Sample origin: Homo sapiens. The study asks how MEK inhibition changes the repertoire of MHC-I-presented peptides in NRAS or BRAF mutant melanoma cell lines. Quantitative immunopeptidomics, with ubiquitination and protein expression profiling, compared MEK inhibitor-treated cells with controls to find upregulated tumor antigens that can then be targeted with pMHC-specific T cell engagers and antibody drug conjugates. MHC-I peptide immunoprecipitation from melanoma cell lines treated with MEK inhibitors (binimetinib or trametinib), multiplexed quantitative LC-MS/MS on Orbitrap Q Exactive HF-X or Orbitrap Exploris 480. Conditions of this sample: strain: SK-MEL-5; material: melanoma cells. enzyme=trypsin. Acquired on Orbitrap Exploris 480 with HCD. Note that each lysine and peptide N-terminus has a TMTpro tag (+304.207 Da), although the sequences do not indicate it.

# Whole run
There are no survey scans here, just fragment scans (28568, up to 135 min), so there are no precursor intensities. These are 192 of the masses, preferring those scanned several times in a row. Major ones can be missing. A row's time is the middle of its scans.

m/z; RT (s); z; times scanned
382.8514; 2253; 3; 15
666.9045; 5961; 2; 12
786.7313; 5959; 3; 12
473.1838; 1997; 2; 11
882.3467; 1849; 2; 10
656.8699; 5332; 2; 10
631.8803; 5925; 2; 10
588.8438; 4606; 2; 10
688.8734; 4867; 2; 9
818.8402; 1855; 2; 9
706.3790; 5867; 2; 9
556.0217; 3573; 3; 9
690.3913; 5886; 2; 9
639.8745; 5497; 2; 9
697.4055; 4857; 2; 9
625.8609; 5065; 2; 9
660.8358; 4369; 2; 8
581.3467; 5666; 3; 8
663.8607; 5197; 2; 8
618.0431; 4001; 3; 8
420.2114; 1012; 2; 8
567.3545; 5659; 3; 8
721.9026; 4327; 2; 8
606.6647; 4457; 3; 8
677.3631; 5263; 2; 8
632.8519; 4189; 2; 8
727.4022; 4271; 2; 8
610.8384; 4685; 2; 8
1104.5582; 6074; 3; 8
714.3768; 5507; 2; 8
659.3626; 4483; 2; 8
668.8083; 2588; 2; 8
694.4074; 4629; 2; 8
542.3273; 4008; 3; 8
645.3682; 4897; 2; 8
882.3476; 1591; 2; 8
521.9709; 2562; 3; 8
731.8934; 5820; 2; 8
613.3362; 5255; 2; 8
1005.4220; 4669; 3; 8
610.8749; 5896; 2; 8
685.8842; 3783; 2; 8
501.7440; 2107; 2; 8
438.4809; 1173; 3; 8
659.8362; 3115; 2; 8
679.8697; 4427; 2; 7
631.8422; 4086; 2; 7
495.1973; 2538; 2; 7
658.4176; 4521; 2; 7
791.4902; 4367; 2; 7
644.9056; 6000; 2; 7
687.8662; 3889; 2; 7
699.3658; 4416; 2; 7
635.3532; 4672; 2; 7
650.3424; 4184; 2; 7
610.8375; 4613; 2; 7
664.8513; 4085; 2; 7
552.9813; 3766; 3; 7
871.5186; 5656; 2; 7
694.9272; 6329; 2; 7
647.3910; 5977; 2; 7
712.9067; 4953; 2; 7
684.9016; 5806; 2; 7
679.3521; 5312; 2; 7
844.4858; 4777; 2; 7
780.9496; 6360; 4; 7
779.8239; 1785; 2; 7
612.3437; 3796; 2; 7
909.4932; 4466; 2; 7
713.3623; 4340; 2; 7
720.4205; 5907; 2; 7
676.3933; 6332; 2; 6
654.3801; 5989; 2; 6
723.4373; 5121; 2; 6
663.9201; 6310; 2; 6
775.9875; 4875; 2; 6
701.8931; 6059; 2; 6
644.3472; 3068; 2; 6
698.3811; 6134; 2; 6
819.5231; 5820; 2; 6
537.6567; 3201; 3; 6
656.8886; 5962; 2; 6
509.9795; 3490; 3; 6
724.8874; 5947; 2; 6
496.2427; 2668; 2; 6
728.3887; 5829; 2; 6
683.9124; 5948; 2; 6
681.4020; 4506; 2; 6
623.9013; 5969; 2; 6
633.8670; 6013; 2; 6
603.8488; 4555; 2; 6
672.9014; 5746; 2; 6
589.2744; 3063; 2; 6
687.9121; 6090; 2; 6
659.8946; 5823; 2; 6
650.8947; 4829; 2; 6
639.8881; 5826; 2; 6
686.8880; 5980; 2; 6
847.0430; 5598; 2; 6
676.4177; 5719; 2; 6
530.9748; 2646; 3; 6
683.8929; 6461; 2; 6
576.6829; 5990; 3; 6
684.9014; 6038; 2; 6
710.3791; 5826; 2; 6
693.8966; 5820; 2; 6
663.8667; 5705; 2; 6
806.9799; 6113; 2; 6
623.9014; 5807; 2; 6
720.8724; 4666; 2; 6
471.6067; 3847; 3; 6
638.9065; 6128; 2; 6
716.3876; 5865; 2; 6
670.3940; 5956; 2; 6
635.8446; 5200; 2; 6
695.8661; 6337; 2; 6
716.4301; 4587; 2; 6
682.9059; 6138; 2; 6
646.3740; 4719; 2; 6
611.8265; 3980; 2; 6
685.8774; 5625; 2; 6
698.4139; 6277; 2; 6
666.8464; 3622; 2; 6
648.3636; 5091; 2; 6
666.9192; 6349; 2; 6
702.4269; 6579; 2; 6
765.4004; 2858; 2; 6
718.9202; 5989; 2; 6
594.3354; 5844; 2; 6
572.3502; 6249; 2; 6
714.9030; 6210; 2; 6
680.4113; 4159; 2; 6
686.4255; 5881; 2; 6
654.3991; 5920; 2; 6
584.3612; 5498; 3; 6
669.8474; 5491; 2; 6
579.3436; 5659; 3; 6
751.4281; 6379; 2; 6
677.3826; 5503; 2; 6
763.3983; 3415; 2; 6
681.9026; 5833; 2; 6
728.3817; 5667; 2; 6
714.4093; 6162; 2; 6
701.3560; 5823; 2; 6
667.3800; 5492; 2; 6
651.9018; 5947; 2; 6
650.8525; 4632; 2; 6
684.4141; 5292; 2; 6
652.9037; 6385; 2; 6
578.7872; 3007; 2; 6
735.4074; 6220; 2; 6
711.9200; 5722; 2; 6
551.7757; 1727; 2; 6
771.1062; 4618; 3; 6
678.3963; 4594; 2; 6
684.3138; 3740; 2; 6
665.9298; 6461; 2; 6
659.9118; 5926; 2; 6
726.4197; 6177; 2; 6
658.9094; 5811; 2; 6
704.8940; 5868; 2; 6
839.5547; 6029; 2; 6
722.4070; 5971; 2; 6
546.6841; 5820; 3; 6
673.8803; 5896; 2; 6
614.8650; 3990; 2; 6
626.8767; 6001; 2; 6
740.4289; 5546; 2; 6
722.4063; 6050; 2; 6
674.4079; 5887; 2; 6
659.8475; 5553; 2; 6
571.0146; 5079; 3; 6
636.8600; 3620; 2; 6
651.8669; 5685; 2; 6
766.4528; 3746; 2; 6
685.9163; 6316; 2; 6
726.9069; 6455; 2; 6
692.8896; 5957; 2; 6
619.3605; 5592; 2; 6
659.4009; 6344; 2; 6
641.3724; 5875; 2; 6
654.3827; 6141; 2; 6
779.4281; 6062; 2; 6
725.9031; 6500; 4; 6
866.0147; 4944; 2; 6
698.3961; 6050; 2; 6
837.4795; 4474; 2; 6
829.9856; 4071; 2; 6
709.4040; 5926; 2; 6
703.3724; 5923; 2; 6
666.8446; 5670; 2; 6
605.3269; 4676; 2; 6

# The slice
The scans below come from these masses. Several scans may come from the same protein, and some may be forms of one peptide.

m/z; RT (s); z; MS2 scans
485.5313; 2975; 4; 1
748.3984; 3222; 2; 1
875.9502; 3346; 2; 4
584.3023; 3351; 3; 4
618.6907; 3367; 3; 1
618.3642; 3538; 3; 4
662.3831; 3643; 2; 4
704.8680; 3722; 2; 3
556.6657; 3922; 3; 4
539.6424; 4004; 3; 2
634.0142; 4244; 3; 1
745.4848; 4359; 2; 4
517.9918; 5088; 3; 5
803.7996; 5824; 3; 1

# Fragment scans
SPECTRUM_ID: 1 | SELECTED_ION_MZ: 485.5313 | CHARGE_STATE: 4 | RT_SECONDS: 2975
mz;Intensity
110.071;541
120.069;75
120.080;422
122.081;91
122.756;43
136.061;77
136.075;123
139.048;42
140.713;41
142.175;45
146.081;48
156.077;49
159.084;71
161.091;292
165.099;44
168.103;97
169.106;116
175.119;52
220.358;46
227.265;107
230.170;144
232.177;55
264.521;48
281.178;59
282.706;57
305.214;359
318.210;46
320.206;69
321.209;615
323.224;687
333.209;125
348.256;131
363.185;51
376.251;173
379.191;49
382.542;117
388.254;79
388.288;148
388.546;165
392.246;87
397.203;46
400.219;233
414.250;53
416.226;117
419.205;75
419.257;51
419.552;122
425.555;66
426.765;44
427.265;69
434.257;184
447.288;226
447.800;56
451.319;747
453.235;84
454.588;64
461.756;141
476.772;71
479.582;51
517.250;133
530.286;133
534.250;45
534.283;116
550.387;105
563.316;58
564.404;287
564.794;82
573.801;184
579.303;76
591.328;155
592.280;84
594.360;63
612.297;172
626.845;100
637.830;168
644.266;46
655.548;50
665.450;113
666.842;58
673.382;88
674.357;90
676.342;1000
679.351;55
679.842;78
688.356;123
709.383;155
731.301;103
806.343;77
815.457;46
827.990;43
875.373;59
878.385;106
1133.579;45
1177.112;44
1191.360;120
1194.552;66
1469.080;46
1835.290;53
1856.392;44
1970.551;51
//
Peak labels: y1 +K (451.32), y2 +L (564.40), y2++ (282.71), y3 +T (665.45), y9++ (673.38), b1 +A (376.25), b2 +A (447.29), b3 +F (594.36), b4 +D (709.38), b6++ +GR (461.76), b7++ +H (530.29), b8++ +S (573.80), b9++ +Q (637.83), b9+++ (425.56), b10++ +T (688.36), y4-H2O++ (388.25), b8-H2O++ (564.79), b10-H2O++ (679.35), b10-NH3++ (679.84), a1 (348.26), Imm-H (110.07), Imm-F (120.08), whole tag (305.21)
Assignment: AAFDGRHSQTLK (almost certain, 99%)

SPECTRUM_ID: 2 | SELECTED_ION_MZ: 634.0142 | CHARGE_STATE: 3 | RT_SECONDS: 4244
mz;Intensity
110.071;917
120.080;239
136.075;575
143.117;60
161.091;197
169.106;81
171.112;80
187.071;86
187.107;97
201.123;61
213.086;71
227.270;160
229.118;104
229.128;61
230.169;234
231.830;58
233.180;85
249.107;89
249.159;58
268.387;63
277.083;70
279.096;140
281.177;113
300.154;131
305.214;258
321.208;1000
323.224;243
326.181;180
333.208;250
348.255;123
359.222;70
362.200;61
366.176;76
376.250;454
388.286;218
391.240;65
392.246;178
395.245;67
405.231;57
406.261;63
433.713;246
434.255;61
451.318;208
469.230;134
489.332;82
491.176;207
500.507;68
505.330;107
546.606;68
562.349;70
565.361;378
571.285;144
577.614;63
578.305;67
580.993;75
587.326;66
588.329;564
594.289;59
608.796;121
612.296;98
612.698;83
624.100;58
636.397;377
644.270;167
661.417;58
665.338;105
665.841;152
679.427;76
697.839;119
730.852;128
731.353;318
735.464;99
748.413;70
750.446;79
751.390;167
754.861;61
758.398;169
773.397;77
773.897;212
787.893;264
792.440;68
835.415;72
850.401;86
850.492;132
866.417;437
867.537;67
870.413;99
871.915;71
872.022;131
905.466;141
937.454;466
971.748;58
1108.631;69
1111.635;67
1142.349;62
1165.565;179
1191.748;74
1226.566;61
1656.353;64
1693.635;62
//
Peak labels: y1 +K (451.32), y2 +N (565.36), y3 +A (636.40), y4 +V (735.46), y5 +D (850.49), b1 +A (376.25), b3 +PD (588.33), b4 +Y (751.39), b5 +D (866.42), b6 +A (937.45), b8 +LD (1165.57), a1 (348.26), int DAL (300.15), int PDYD (491.18), Imm-Y (136.08), whole tag (305.21)
Assignment: APDYDALDVANK (almost certain, 99%)

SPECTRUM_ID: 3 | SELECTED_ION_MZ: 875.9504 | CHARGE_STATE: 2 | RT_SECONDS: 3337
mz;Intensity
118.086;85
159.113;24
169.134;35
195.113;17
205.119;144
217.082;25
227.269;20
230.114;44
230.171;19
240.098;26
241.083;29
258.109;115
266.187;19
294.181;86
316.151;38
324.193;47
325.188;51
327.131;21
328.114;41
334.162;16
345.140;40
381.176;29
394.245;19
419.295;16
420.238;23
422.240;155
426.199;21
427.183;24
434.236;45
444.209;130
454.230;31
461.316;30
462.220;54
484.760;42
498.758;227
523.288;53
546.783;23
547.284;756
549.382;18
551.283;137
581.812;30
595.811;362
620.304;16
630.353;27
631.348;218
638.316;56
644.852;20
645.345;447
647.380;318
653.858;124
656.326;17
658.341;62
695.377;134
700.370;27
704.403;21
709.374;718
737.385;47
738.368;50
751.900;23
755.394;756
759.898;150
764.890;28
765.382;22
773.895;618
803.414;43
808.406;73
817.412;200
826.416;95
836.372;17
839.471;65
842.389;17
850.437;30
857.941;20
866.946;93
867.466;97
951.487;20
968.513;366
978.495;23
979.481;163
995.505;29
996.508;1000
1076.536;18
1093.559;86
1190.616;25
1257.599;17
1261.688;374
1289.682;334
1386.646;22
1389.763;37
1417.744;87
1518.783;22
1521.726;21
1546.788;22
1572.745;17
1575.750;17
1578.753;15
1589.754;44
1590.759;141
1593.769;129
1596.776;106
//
Peak labels: y1 +V (118.09), y2 +S (205.12), y3 +E (334.16), y4 +Q (462.22), y6 +PV (658.34), y7 +P (755.39), b1 +R (461.32), b3 +AD (647.38), b4 +G (704.40), b5 +Y (867.47), b6 +E (996.51), b6++ (498.76), b7 +P (1093.56), b7++ (547.28), b8 +P (1190.62), b8++ (595.81), b9 +V (1289.68), b9++ (645.35), b10 +Q (1417.74), b10++ (709.37), b11 +E (1546.79), b11++ (773.90), b12++ +S (817.41), y3-H2O (316.15), y4-H2O (444.21), y7-H2O (737.39), y7-NH3 (738.37), b3-NH3 (630.35), b5-NH3 (850.44), b6-H2O (978.50), b6-NH3 (979.48), b7-NH3 (1076.54), b10-H2O++ (700.37), b11-H2O++ (764.89), b11-NH3++ (765.38), b12-H2O++ (808.41), a5 (839.47), a6 (968.51), a9 (1261.69), a11 (1518.78), precursor-H2O++ (866.95), int PP (195.11), int ES (217.08), int QE-CO (230.11), int QE-H2O (240.10), int QE (258.11), int PPV (294.18), int PVQ (325.19), int QES-H2O (327.13), int QES (345.14), int PPVQ (422.24), int PVQE (454.23), int PPVQE (551.28), int PPVQES (638.32)
Assignment: RADGYEPPVQESV (almost certain, 99%)

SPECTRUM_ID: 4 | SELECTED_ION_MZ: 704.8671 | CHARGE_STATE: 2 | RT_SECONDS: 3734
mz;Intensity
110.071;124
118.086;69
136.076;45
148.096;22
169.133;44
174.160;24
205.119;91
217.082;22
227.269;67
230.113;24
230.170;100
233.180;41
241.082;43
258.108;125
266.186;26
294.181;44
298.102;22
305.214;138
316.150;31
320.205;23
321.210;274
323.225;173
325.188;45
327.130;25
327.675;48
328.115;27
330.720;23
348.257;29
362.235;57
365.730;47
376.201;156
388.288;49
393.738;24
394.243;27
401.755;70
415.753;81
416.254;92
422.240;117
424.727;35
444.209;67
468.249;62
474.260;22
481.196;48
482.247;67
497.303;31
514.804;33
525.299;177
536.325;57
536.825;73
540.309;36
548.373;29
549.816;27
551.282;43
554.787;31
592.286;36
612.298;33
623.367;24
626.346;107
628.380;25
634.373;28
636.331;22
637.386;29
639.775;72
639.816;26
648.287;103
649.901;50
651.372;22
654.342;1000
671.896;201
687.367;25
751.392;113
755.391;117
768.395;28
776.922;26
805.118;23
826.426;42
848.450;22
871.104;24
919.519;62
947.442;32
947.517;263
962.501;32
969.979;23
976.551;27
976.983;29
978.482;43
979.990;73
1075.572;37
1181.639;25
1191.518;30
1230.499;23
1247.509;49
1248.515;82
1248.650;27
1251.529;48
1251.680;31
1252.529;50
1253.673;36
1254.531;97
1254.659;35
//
Against scan 3, this peptide measures about 342.17 Da lighter. The peaks in common include that scan's y1, y2 and y7. Shifted by that mass: that scan's b4 to 362.24 (b1 here), b5 to 525.30 (b2 here), b6 to 654.34 (b3 here), b7 to 751.39 (b4 here), b8 to 848.45 (b5 here).
Peak labels: y1 +V (118.09), y2 +S (205.12), y7 (755.39), b1 +G (362.24), b2 +Y (525.30), b3 +E (654.34), b4 +P (751.39), b5 +P (848.45), b6 +V (947.52), b7 +Q (1075.57), y3-H2O (316.15), y4-H2O (444.21), b3-H2O (636.33), a2 (497.30), a3 (626.35), a6 (919.52), int PPV (294.18), int PVQ (325.19), int PPVQ (422.24), int PPVQE (551.28), Imm-Y (136.08), whole tag (305.21)
Assignment: GYEPPVQESV (almost certain, 99%)

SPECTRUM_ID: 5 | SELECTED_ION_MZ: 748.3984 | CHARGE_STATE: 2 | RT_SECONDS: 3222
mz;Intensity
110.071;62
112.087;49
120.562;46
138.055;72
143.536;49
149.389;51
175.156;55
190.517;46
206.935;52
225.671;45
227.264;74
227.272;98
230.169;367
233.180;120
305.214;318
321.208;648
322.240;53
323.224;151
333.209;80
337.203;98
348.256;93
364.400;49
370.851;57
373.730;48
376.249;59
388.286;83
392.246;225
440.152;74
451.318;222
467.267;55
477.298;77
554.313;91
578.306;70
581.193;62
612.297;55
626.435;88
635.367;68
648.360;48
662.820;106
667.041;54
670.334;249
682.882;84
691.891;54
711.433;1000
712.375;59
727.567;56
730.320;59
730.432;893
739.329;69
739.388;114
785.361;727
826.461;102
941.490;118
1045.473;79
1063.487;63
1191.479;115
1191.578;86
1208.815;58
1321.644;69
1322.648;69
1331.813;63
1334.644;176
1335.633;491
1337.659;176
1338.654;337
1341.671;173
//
Peak labels: y1 +K (451.32), y3 +PY (711.43), y4 +D (826.46), y5 +D (941.49), b1 +S (392.25), b3 +YD (670.33), b4 +D (785.36), b6 +PY (1045.47), precursor-H2O++ (739.39), whole tag (305.21)
Assignment: SYDDPYK (highly likely, 95%)

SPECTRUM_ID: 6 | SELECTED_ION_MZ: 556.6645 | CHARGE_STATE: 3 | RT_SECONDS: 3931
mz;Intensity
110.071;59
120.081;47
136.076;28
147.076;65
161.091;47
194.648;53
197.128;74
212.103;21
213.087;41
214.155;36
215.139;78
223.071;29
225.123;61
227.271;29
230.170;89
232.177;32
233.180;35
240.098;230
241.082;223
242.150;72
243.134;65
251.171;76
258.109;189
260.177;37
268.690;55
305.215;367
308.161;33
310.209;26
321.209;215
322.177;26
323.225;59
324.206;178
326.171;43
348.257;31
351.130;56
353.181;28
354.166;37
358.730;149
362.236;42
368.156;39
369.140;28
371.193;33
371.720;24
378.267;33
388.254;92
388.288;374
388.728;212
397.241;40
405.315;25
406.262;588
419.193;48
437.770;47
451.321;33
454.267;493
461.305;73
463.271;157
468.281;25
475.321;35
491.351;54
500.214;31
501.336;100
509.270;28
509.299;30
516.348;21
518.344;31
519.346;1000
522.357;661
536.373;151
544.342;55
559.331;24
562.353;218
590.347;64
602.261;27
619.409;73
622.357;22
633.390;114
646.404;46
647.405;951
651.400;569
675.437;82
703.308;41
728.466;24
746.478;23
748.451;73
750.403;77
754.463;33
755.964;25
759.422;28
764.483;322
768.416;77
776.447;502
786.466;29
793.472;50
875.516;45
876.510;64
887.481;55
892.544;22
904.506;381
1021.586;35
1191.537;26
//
Peak labels: y1 +K (451.32), y2 +A (522.36), y3 +Q(deam) (651.40), y4 +L (764.48), y5 +Q (892.54), y6 +E (1021.59), b2 +LT (519.35), b3 +Q (647.41), b4 +E (776.45), b5 +Q (904.51), y3-H2O (633.39), y4-H2O (746.48), y5-NH3 (875.52), b2-H2O (501.34), b4-NH3 (759.42), b5-NH3 (887.48), a2 (491.35), a3 (619.41), a4 (748.45), a5 (876.51), int QL-CO (214.16), int LQ(deam)-CO (215.14), int QE-H2O (240.10), int QL (242.15), int LQ(deam) (243.13), int QE (258.11), int EQL-H2O (353.18), int EQL (371.19), whole tag (305.22)
Assignment: LTQEQLQ(deam)AK (more likely than not, 75%)

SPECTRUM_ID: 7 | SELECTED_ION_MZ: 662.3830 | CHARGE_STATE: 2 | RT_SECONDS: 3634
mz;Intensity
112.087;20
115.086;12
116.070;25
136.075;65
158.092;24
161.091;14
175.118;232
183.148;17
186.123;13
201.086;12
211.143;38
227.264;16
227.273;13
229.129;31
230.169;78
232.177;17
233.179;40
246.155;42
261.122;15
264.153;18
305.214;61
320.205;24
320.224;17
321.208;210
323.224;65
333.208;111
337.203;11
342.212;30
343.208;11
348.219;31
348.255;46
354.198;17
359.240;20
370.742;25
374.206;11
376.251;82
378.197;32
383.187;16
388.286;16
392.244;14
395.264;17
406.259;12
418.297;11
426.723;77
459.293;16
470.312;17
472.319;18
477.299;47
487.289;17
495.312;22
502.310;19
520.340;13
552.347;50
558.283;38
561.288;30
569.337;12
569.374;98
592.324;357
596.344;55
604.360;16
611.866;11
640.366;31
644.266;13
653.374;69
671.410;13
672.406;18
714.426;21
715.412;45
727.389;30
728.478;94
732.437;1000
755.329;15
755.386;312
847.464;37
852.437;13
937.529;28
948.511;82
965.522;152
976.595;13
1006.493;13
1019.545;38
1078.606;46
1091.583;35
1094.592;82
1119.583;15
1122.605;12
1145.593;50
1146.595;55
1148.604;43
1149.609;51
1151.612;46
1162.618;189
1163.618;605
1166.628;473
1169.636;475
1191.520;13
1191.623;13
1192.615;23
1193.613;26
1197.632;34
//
Peak labels: y1 +R (175.12), y2 +A (246.16), y3 +I (359.24), y4 +L (472.32), y5 +P (569.37), y6 +Y (732.44), y7 +D (847.46), y8 +T (948.51), b1 +A (376.25), b2 +T (477.30), b3 +D (592.32), b4 +Y (755.39), b5 +P (852.44), b6 +L (965.52), b7 +I (1078.61), y1-NH3 (158.09), y2-NH3 (229.13), y3-NH3 (342.21), y5-NH3 (552.35), y6-NH3 (715.41), a1 (348.26), a4 (727.39), a6 (937.53), precursor-H2O++ (653.37), int PL-CO (183.15), int PL (211.14), int YP (261.12), int YPL (374.21), int PLIA (395.26), int YPLI (487.29), Imm-R-NH3 (112.09), Imm-Y (136.08), whole tag (305.21)
Assignment: ATDYPLIAR (almost certain, 99%)

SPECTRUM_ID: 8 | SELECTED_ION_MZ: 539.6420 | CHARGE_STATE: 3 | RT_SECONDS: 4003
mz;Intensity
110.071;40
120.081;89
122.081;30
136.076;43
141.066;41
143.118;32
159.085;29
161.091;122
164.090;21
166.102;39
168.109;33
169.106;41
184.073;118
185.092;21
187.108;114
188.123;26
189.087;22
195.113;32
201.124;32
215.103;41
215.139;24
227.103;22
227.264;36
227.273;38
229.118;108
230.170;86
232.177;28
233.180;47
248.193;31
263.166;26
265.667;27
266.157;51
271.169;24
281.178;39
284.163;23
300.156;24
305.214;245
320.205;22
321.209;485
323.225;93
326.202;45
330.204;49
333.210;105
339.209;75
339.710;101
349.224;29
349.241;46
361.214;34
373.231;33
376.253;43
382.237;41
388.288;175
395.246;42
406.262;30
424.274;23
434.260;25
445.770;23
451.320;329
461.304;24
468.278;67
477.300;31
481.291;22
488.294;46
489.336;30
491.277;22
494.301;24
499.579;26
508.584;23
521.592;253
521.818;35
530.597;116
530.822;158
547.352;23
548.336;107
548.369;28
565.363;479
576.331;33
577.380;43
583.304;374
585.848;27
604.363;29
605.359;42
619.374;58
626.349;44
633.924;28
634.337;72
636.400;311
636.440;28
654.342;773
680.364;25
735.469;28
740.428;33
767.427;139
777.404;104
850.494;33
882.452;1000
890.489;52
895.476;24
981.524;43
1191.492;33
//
Against scan 2, this peptide measures about 283.12 Da lighter. Recurring here: that scan's y1, y2, y3, y4 and y5. Moved by the same mass: that scan's b4 to 468.28 (b1 here), b5 to 583.30 (b2 here), b6 to 654.34 (b3 here), b8 to 882.45 (b5 here).
Peak labels: y1 +K (451.32), y2 +N (565.36), y3 +A (636.40), y4 +V (735.47), y5 +D (850.49), b1 +Y (468.28), b2 +D (583.30), b3 +A (654.34), b4 +L (767.43), b5 +D (882.45), b6 +V (981.52), y2-H2O (547.35), y2-NH3 (548.34), y3-NH3 (619.37), a3 (626.35), int DV-CO (187.11), int LD-CO (201.12), int DV (215.10), int LD (229.12), int DAL (300.16), Imm-Y (136.08), whole tag (305.21)
Assignment: YDALDVANK (almost certain, 99%)

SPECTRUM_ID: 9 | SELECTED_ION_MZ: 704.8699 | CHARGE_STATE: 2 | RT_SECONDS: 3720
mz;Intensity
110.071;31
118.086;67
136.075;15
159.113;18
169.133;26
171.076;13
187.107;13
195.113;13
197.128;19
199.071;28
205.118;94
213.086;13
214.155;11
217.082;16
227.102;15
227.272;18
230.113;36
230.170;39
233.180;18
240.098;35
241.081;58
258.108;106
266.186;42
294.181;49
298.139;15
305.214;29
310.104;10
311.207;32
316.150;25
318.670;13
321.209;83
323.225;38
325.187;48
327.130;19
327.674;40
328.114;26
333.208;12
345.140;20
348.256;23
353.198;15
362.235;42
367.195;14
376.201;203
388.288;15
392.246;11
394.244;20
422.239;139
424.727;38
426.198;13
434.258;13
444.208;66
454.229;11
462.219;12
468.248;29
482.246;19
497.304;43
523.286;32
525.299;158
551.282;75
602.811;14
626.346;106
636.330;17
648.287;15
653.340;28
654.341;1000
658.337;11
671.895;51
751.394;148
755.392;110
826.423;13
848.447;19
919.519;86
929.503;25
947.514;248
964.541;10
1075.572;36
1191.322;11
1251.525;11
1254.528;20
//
The same precursor as scan 4 and at about the same time. The peaks in common include scan 4's b3, b4, b5, b6, b7, y1, y2 and y7.
Peak labels: y1 +V (118.09), y2 +S (205.12), y4 +QE (462.22), y6 +PV (658.34), y7 +P (755.39), b1 +G (362.24), b2 +Y (525.30), b3 +E (654.34), b4 +P (751.39), b5 +P (848.45), b6 +V (947.51), b7 +Q (1075.57), y2-H2O (187.11), y3-H2O (316.15), y4-H2O (444.21), b3-H2O (636.33), b6-H2O (929.50), a2 (497.30), a3 (626.35), a6 (919.52), int PV-CO (169.13), int PP (195.11), int PV (197.13), int ES-H2O (199.07), int ES (217.08), int EP (227.10), int QE-CO (230.11), int QE-H2O (240.10), int QE (258.11), int PPV (294.18), int PVQ (325.19), int QES-H2O (327.13), int QES (345.14), int PPVQ (422.24), int PVQE (454.23), int PPVQE (551.28), Imm-Y (136.08), whole tag (305.21)
Assignment: GYEPPVQESV (almost certain, 99%)

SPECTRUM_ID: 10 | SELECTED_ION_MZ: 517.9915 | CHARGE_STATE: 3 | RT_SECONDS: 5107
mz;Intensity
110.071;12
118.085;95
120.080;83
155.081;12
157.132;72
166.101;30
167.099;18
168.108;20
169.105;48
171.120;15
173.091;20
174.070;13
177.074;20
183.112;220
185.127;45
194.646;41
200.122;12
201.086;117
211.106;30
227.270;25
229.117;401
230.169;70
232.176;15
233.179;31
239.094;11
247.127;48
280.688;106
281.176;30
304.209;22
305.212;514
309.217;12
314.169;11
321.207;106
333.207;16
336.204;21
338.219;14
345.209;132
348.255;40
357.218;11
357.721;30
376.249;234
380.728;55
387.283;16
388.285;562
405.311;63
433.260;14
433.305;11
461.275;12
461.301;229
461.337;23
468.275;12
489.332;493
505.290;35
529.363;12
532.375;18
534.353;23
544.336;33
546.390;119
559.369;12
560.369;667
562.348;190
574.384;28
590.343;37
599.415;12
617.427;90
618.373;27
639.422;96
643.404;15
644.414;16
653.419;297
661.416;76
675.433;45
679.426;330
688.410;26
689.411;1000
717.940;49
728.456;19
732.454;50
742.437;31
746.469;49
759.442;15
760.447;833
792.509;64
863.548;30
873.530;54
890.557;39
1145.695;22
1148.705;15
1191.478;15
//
Peak labels: y3 +VEK (679.43), y4 +L (792.51), y5 +A (863.55), b1 +A (376.25), b2 +L (489.33), b3 +E (618.37), b4 +A (689.41), b5 +A (760.45), b6 +L (873.53), y1-H2O (433.31), y2-H2O (562.35), y3-H2O (661.42), b5-H2O (742.44), a1 (348.26), a2 (461.34), a5 (732.45), int LEA (314.17), whole tag (305.21)
Assignment: ALEAALVEK (almost certain, 99%)

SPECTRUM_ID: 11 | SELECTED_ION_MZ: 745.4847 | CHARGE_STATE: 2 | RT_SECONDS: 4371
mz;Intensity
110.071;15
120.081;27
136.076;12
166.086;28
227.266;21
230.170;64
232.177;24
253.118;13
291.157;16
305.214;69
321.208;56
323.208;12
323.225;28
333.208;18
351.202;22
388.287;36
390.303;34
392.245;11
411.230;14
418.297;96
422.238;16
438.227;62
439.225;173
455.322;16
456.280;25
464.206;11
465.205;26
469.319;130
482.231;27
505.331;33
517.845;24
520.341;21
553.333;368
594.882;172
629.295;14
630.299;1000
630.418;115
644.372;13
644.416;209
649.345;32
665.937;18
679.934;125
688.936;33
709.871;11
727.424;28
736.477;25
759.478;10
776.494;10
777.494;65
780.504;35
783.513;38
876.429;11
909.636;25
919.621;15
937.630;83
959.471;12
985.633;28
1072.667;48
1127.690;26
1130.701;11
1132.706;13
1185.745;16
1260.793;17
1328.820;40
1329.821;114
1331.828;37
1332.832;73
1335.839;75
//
Peak labels: no ion series assigned
Assignment: unknown

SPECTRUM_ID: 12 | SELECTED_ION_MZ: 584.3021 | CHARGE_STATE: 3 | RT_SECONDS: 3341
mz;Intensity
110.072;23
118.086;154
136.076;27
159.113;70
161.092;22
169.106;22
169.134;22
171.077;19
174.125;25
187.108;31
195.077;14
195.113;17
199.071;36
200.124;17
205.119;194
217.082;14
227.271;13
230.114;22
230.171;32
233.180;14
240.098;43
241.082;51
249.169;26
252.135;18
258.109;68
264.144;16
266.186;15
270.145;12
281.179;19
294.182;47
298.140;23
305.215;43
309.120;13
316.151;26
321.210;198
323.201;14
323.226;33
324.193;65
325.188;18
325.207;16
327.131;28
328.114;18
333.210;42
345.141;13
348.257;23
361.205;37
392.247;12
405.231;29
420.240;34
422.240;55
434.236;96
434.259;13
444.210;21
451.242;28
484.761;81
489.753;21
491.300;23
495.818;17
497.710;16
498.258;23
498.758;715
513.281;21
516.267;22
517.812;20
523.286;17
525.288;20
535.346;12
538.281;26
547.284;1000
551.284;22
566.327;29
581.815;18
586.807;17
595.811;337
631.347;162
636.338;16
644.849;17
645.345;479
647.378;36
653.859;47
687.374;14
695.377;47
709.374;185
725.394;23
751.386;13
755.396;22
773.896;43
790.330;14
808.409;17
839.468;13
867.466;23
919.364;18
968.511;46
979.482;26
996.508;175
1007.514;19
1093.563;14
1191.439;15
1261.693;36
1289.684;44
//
Same neutral mass as scan 3, at another charge and at about the same time. Shared peaks include that scan's b8++, b9, b9++, b10++, b11++, y1, y2 and y7.
Peak labels: y1 +V (118.09), y2 +S (205.12), y7 (755.40), b3 +RAD (647.38), b3++ (324.19), b5 +GY (867.47), b5++ (434.24), b6 +E (996.51), b6++ (498.76), b7 +P (1093.56), b7++ (547.28), b8++ +P (595.81), b9 +V (1289.68), b9++ (645.35), b10++ +Q (709.37), b11++ +E (773.90), y2-H2O (187.11), y3-H2O (316.15), y4-H2O (444.21), b4-NH3 (687.37), b6-NH3 (979.48), b6-H2O++ (489.75), b7-H2O++ (538.28), b8-H2O++ (586.81), b9-H2O++ (636.34), b12-H2O++ (808.41), a5 (839.47), a6 (968.51), a9 (1261.69), int PP (195.11), int ES-H2O (199.07), int ES (217.08), int QE-CO (230.11), int QE-H2O (240.10), int QE (258.11), int PPV (294.18), int PVQ (325.19), int QES-H2O (327.13), int QES (345.14), int PPVQ (422.24), int PPVQE (551.28), Imm-Y (136.08), whole tag (305.22)
Assignment: RADGYEPPVQESV (almost certain, 99%)

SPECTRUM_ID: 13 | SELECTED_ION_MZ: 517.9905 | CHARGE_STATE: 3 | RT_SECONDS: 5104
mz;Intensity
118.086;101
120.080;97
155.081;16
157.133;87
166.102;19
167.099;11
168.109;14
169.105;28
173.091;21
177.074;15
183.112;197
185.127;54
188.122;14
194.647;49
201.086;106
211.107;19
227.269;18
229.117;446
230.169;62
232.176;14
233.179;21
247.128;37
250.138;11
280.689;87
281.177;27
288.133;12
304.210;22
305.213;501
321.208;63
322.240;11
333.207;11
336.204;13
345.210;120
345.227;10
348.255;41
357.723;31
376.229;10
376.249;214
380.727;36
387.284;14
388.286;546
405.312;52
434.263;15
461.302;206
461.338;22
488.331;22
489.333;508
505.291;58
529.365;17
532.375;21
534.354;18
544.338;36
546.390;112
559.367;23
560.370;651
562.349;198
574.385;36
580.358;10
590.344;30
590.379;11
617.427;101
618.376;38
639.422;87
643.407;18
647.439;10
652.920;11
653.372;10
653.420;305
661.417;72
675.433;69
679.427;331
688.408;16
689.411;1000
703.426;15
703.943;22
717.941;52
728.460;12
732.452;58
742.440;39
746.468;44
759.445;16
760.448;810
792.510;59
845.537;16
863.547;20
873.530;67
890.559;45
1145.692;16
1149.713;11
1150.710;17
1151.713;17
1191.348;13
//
Same precursor as scan 10 and at about the same time. Shared peaks include scan 10's b2, b3, b4, b5, b6, y3, y4 and y5.
Peak labels: y2 +EK (580.36), y3 +V (679.43), y4 +L (792.51), y5 +A (863.55), b1 +A (376.25), b2 +L (489.33), b3 +E (618.38), b4 +A (689.41), b5 +A (760.45), b6 +L (873.53), y2-H2O (562.35), y3-H2O (661.42), y5-H2O (845.54), b5-H2O (742.44), a1 (348.26), a2 (461.34), a3 (590.38), a5 (732.45), whole tag (305.21)
Assignment: ALEAALVEK (almost certain, 99%)

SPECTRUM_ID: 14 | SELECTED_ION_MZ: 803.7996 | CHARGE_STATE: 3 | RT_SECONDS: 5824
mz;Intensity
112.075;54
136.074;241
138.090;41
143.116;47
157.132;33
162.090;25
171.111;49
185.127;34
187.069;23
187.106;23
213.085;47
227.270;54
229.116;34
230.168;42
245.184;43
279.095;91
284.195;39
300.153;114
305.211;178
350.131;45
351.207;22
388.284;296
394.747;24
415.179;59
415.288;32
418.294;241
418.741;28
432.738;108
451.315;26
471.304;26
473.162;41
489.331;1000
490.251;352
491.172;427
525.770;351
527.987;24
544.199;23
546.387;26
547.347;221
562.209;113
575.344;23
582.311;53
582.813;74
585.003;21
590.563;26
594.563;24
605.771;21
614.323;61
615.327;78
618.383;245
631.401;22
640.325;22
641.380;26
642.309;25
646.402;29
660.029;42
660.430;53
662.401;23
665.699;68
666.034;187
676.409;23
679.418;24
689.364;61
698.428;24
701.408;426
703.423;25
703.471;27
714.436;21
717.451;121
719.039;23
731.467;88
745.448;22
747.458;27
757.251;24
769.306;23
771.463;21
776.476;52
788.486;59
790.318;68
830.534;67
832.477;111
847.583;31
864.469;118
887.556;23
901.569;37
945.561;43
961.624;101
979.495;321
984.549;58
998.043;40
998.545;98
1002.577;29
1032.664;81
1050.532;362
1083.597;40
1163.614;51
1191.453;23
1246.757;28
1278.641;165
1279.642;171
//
Peak labels: y2 +II (245.18), y4 +IG (415.29), y5 +K (847.58), y6 +N (961.62), y7 +A (1032.66), y9 +DV (1246.76), b1 +L (418.29), b2 +A (489.33), b4 +PD (701.41), b5 +Y (864.47), b6 +D (979.50), b7 +A (1050.53), b8 +L (1163.61), b9 +D (1278.64), b13++ (998.04), y3-H2O (284.20), int DAL (300.15), int YDA (350.13), int DALD (415.18), int PDYD (491.17), int PDYDA (562.21), int ANK (618.38), int NKI (660.43), int VANK (717.45), int ANKI (731.47), Imm-Y (136.07), whole tag (305.21), b9 isotope (1279.64)
Assignment: LAPDYDALDVANKIGII (almost certain, 99%)

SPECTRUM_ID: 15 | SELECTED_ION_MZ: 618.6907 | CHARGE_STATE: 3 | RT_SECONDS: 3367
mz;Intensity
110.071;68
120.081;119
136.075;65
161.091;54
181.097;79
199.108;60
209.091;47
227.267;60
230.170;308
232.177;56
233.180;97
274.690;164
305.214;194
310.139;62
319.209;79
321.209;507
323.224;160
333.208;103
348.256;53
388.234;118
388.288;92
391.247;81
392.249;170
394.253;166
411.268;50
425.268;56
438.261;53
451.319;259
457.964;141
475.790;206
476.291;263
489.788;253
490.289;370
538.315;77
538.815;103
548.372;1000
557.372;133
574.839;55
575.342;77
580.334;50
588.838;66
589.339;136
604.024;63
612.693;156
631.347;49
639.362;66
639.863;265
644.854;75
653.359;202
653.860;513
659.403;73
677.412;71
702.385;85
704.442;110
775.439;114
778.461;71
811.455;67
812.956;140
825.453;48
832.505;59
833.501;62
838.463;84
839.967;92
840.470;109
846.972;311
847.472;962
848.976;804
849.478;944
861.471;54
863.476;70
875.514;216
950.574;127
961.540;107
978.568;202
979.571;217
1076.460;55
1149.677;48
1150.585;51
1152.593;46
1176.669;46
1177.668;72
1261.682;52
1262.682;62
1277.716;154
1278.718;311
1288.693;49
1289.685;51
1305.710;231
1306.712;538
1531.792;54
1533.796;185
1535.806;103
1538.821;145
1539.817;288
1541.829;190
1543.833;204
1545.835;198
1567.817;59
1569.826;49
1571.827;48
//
Peak labels: y1 +K (451.32), y2 +P (548.37), y2++ (274.69), y3 +E (677.41), y4 +T (778.46), y5 +P (875.51), y5++ (438.26), b5 (979.57), b5++ (490.29), b6++ +P (538.82), b7 +T (1177.67), b7++ (589.34), b8 +E (1306.71), b8++ (653.86), b9++ +P (702.39), y3-H2O (659.40), y8-H2O (1262.68), b2-NH3 (557.37), b3-NH3 (704.44), b4-H2O (832.51), b4-NH3 (833.50), b5-H2O (961.54), b7-H2O++ (580.33), b8-H2O (1288.69), b8-NH3 (1289.69), b8-H2O++ (644.85), a8 (1278.72), precursor-H2O+++ (612.69), Imm-F (120.08)
Assignment: RIFQ(deam)EPTEPK (highly likely, 85%)

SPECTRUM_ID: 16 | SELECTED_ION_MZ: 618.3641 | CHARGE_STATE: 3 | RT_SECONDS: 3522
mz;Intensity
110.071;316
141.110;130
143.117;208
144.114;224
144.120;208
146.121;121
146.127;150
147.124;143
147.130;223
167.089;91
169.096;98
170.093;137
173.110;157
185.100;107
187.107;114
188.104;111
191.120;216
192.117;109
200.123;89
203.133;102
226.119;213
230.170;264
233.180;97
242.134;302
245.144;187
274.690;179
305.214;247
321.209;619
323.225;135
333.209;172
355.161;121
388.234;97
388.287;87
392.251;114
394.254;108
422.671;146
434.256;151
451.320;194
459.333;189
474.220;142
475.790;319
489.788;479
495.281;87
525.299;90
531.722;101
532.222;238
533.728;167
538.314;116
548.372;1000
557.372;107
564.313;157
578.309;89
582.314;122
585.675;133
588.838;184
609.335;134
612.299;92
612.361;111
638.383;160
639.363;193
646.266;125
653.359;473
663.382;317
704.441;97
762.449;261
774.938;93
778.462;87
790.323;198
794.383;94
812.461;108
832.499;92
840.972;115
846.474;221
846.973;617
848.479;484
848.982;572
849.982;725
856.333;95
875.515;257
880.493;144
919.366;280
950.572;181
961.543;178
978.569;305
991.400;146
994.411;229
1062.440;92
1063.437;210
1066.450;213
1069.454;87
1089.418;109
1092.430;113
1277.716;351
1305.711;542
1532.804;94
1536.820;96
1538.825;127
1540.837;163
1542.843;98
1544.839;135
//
Compared with scan 15, this peptide measures about 0.98 Da lighter. Shared peaks include that scan's y1, y2, y2++, y4 and y5. Moved by the same mass, divided by the ion's charge: scan 15's b5++ to 489.79, b6++ to 538.31, b7++ to 588.84, b8 to 1305.71, b8++ to 653.36.
Peak labels: y1 +K (451.32), y2 +P (548.37), y2++ (274.69), y4 +TE (778.46), y5 +P (875.52), b5 (978.57), b5++ (489.79), b6++ +P (538.31), b7++ +T (588.84), b8 +E (1305.71), b8++ (653.36), b2-NH3 (557.37), b3-NH3 (704.44), b4-NH3 (832.50), b5-NH3 (961.54), a5 (950.57), a8 (1277.72), precursor-H2O+++ (612.36), int QEP (355.16), whole tag (305.21)
Assignment: RIFQEPTEPK (highly likely, 95%)

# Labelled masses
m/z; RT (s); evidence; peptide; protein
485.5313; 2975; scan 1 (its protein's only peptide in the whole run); AAFDGRHSQTLK; PRAME (rests on one peptide)
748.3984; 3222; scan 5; SYDDPYK; RBM14
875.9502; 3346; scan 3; RADGYEPPVQESV; RPS3A
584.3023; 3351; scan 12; RADGYEPPVQESV; RPS3A
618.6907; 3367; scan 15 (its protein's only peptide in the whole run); RIFQ(deam)EPTEPK; RRM2 (rests on one peptide)
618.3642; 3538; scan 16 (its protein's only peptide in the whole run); RIFQEPTEPK; RRM2 (rests on one peptide)
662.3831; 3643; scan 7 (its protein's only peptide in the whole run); ATDYPLIAR; RASSF2 (rests on one peptide)
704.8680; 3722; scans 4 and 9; GYEPPVQESV; RPS3A
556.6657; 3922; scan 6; LTQEQLQ(deam)AK (uncertain); -
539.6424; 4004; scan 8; YDALDVANK; RPL23A
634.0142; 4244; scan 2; APDYDALDVANK; RPL23A
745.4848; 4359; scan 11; not assigned; -
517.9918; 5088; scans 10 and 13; ALEAALVEK; CENPF
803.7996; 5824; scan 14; LAPDYDALDVANKIGII; RPL23A

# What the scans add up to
- Scans 2, 8 and 14: 3 peptides of Large ribosomal subunit protein uL23 (RPL23A, P62750). These scans cover residues 140-156 of its 156 residues.
- Scans 3, 4, 9 and 12: 2 peptides of Small ribosomal subunit protein eS1 (RPS3A, P61247). These scans cover residues 252-264 of its 264 residues.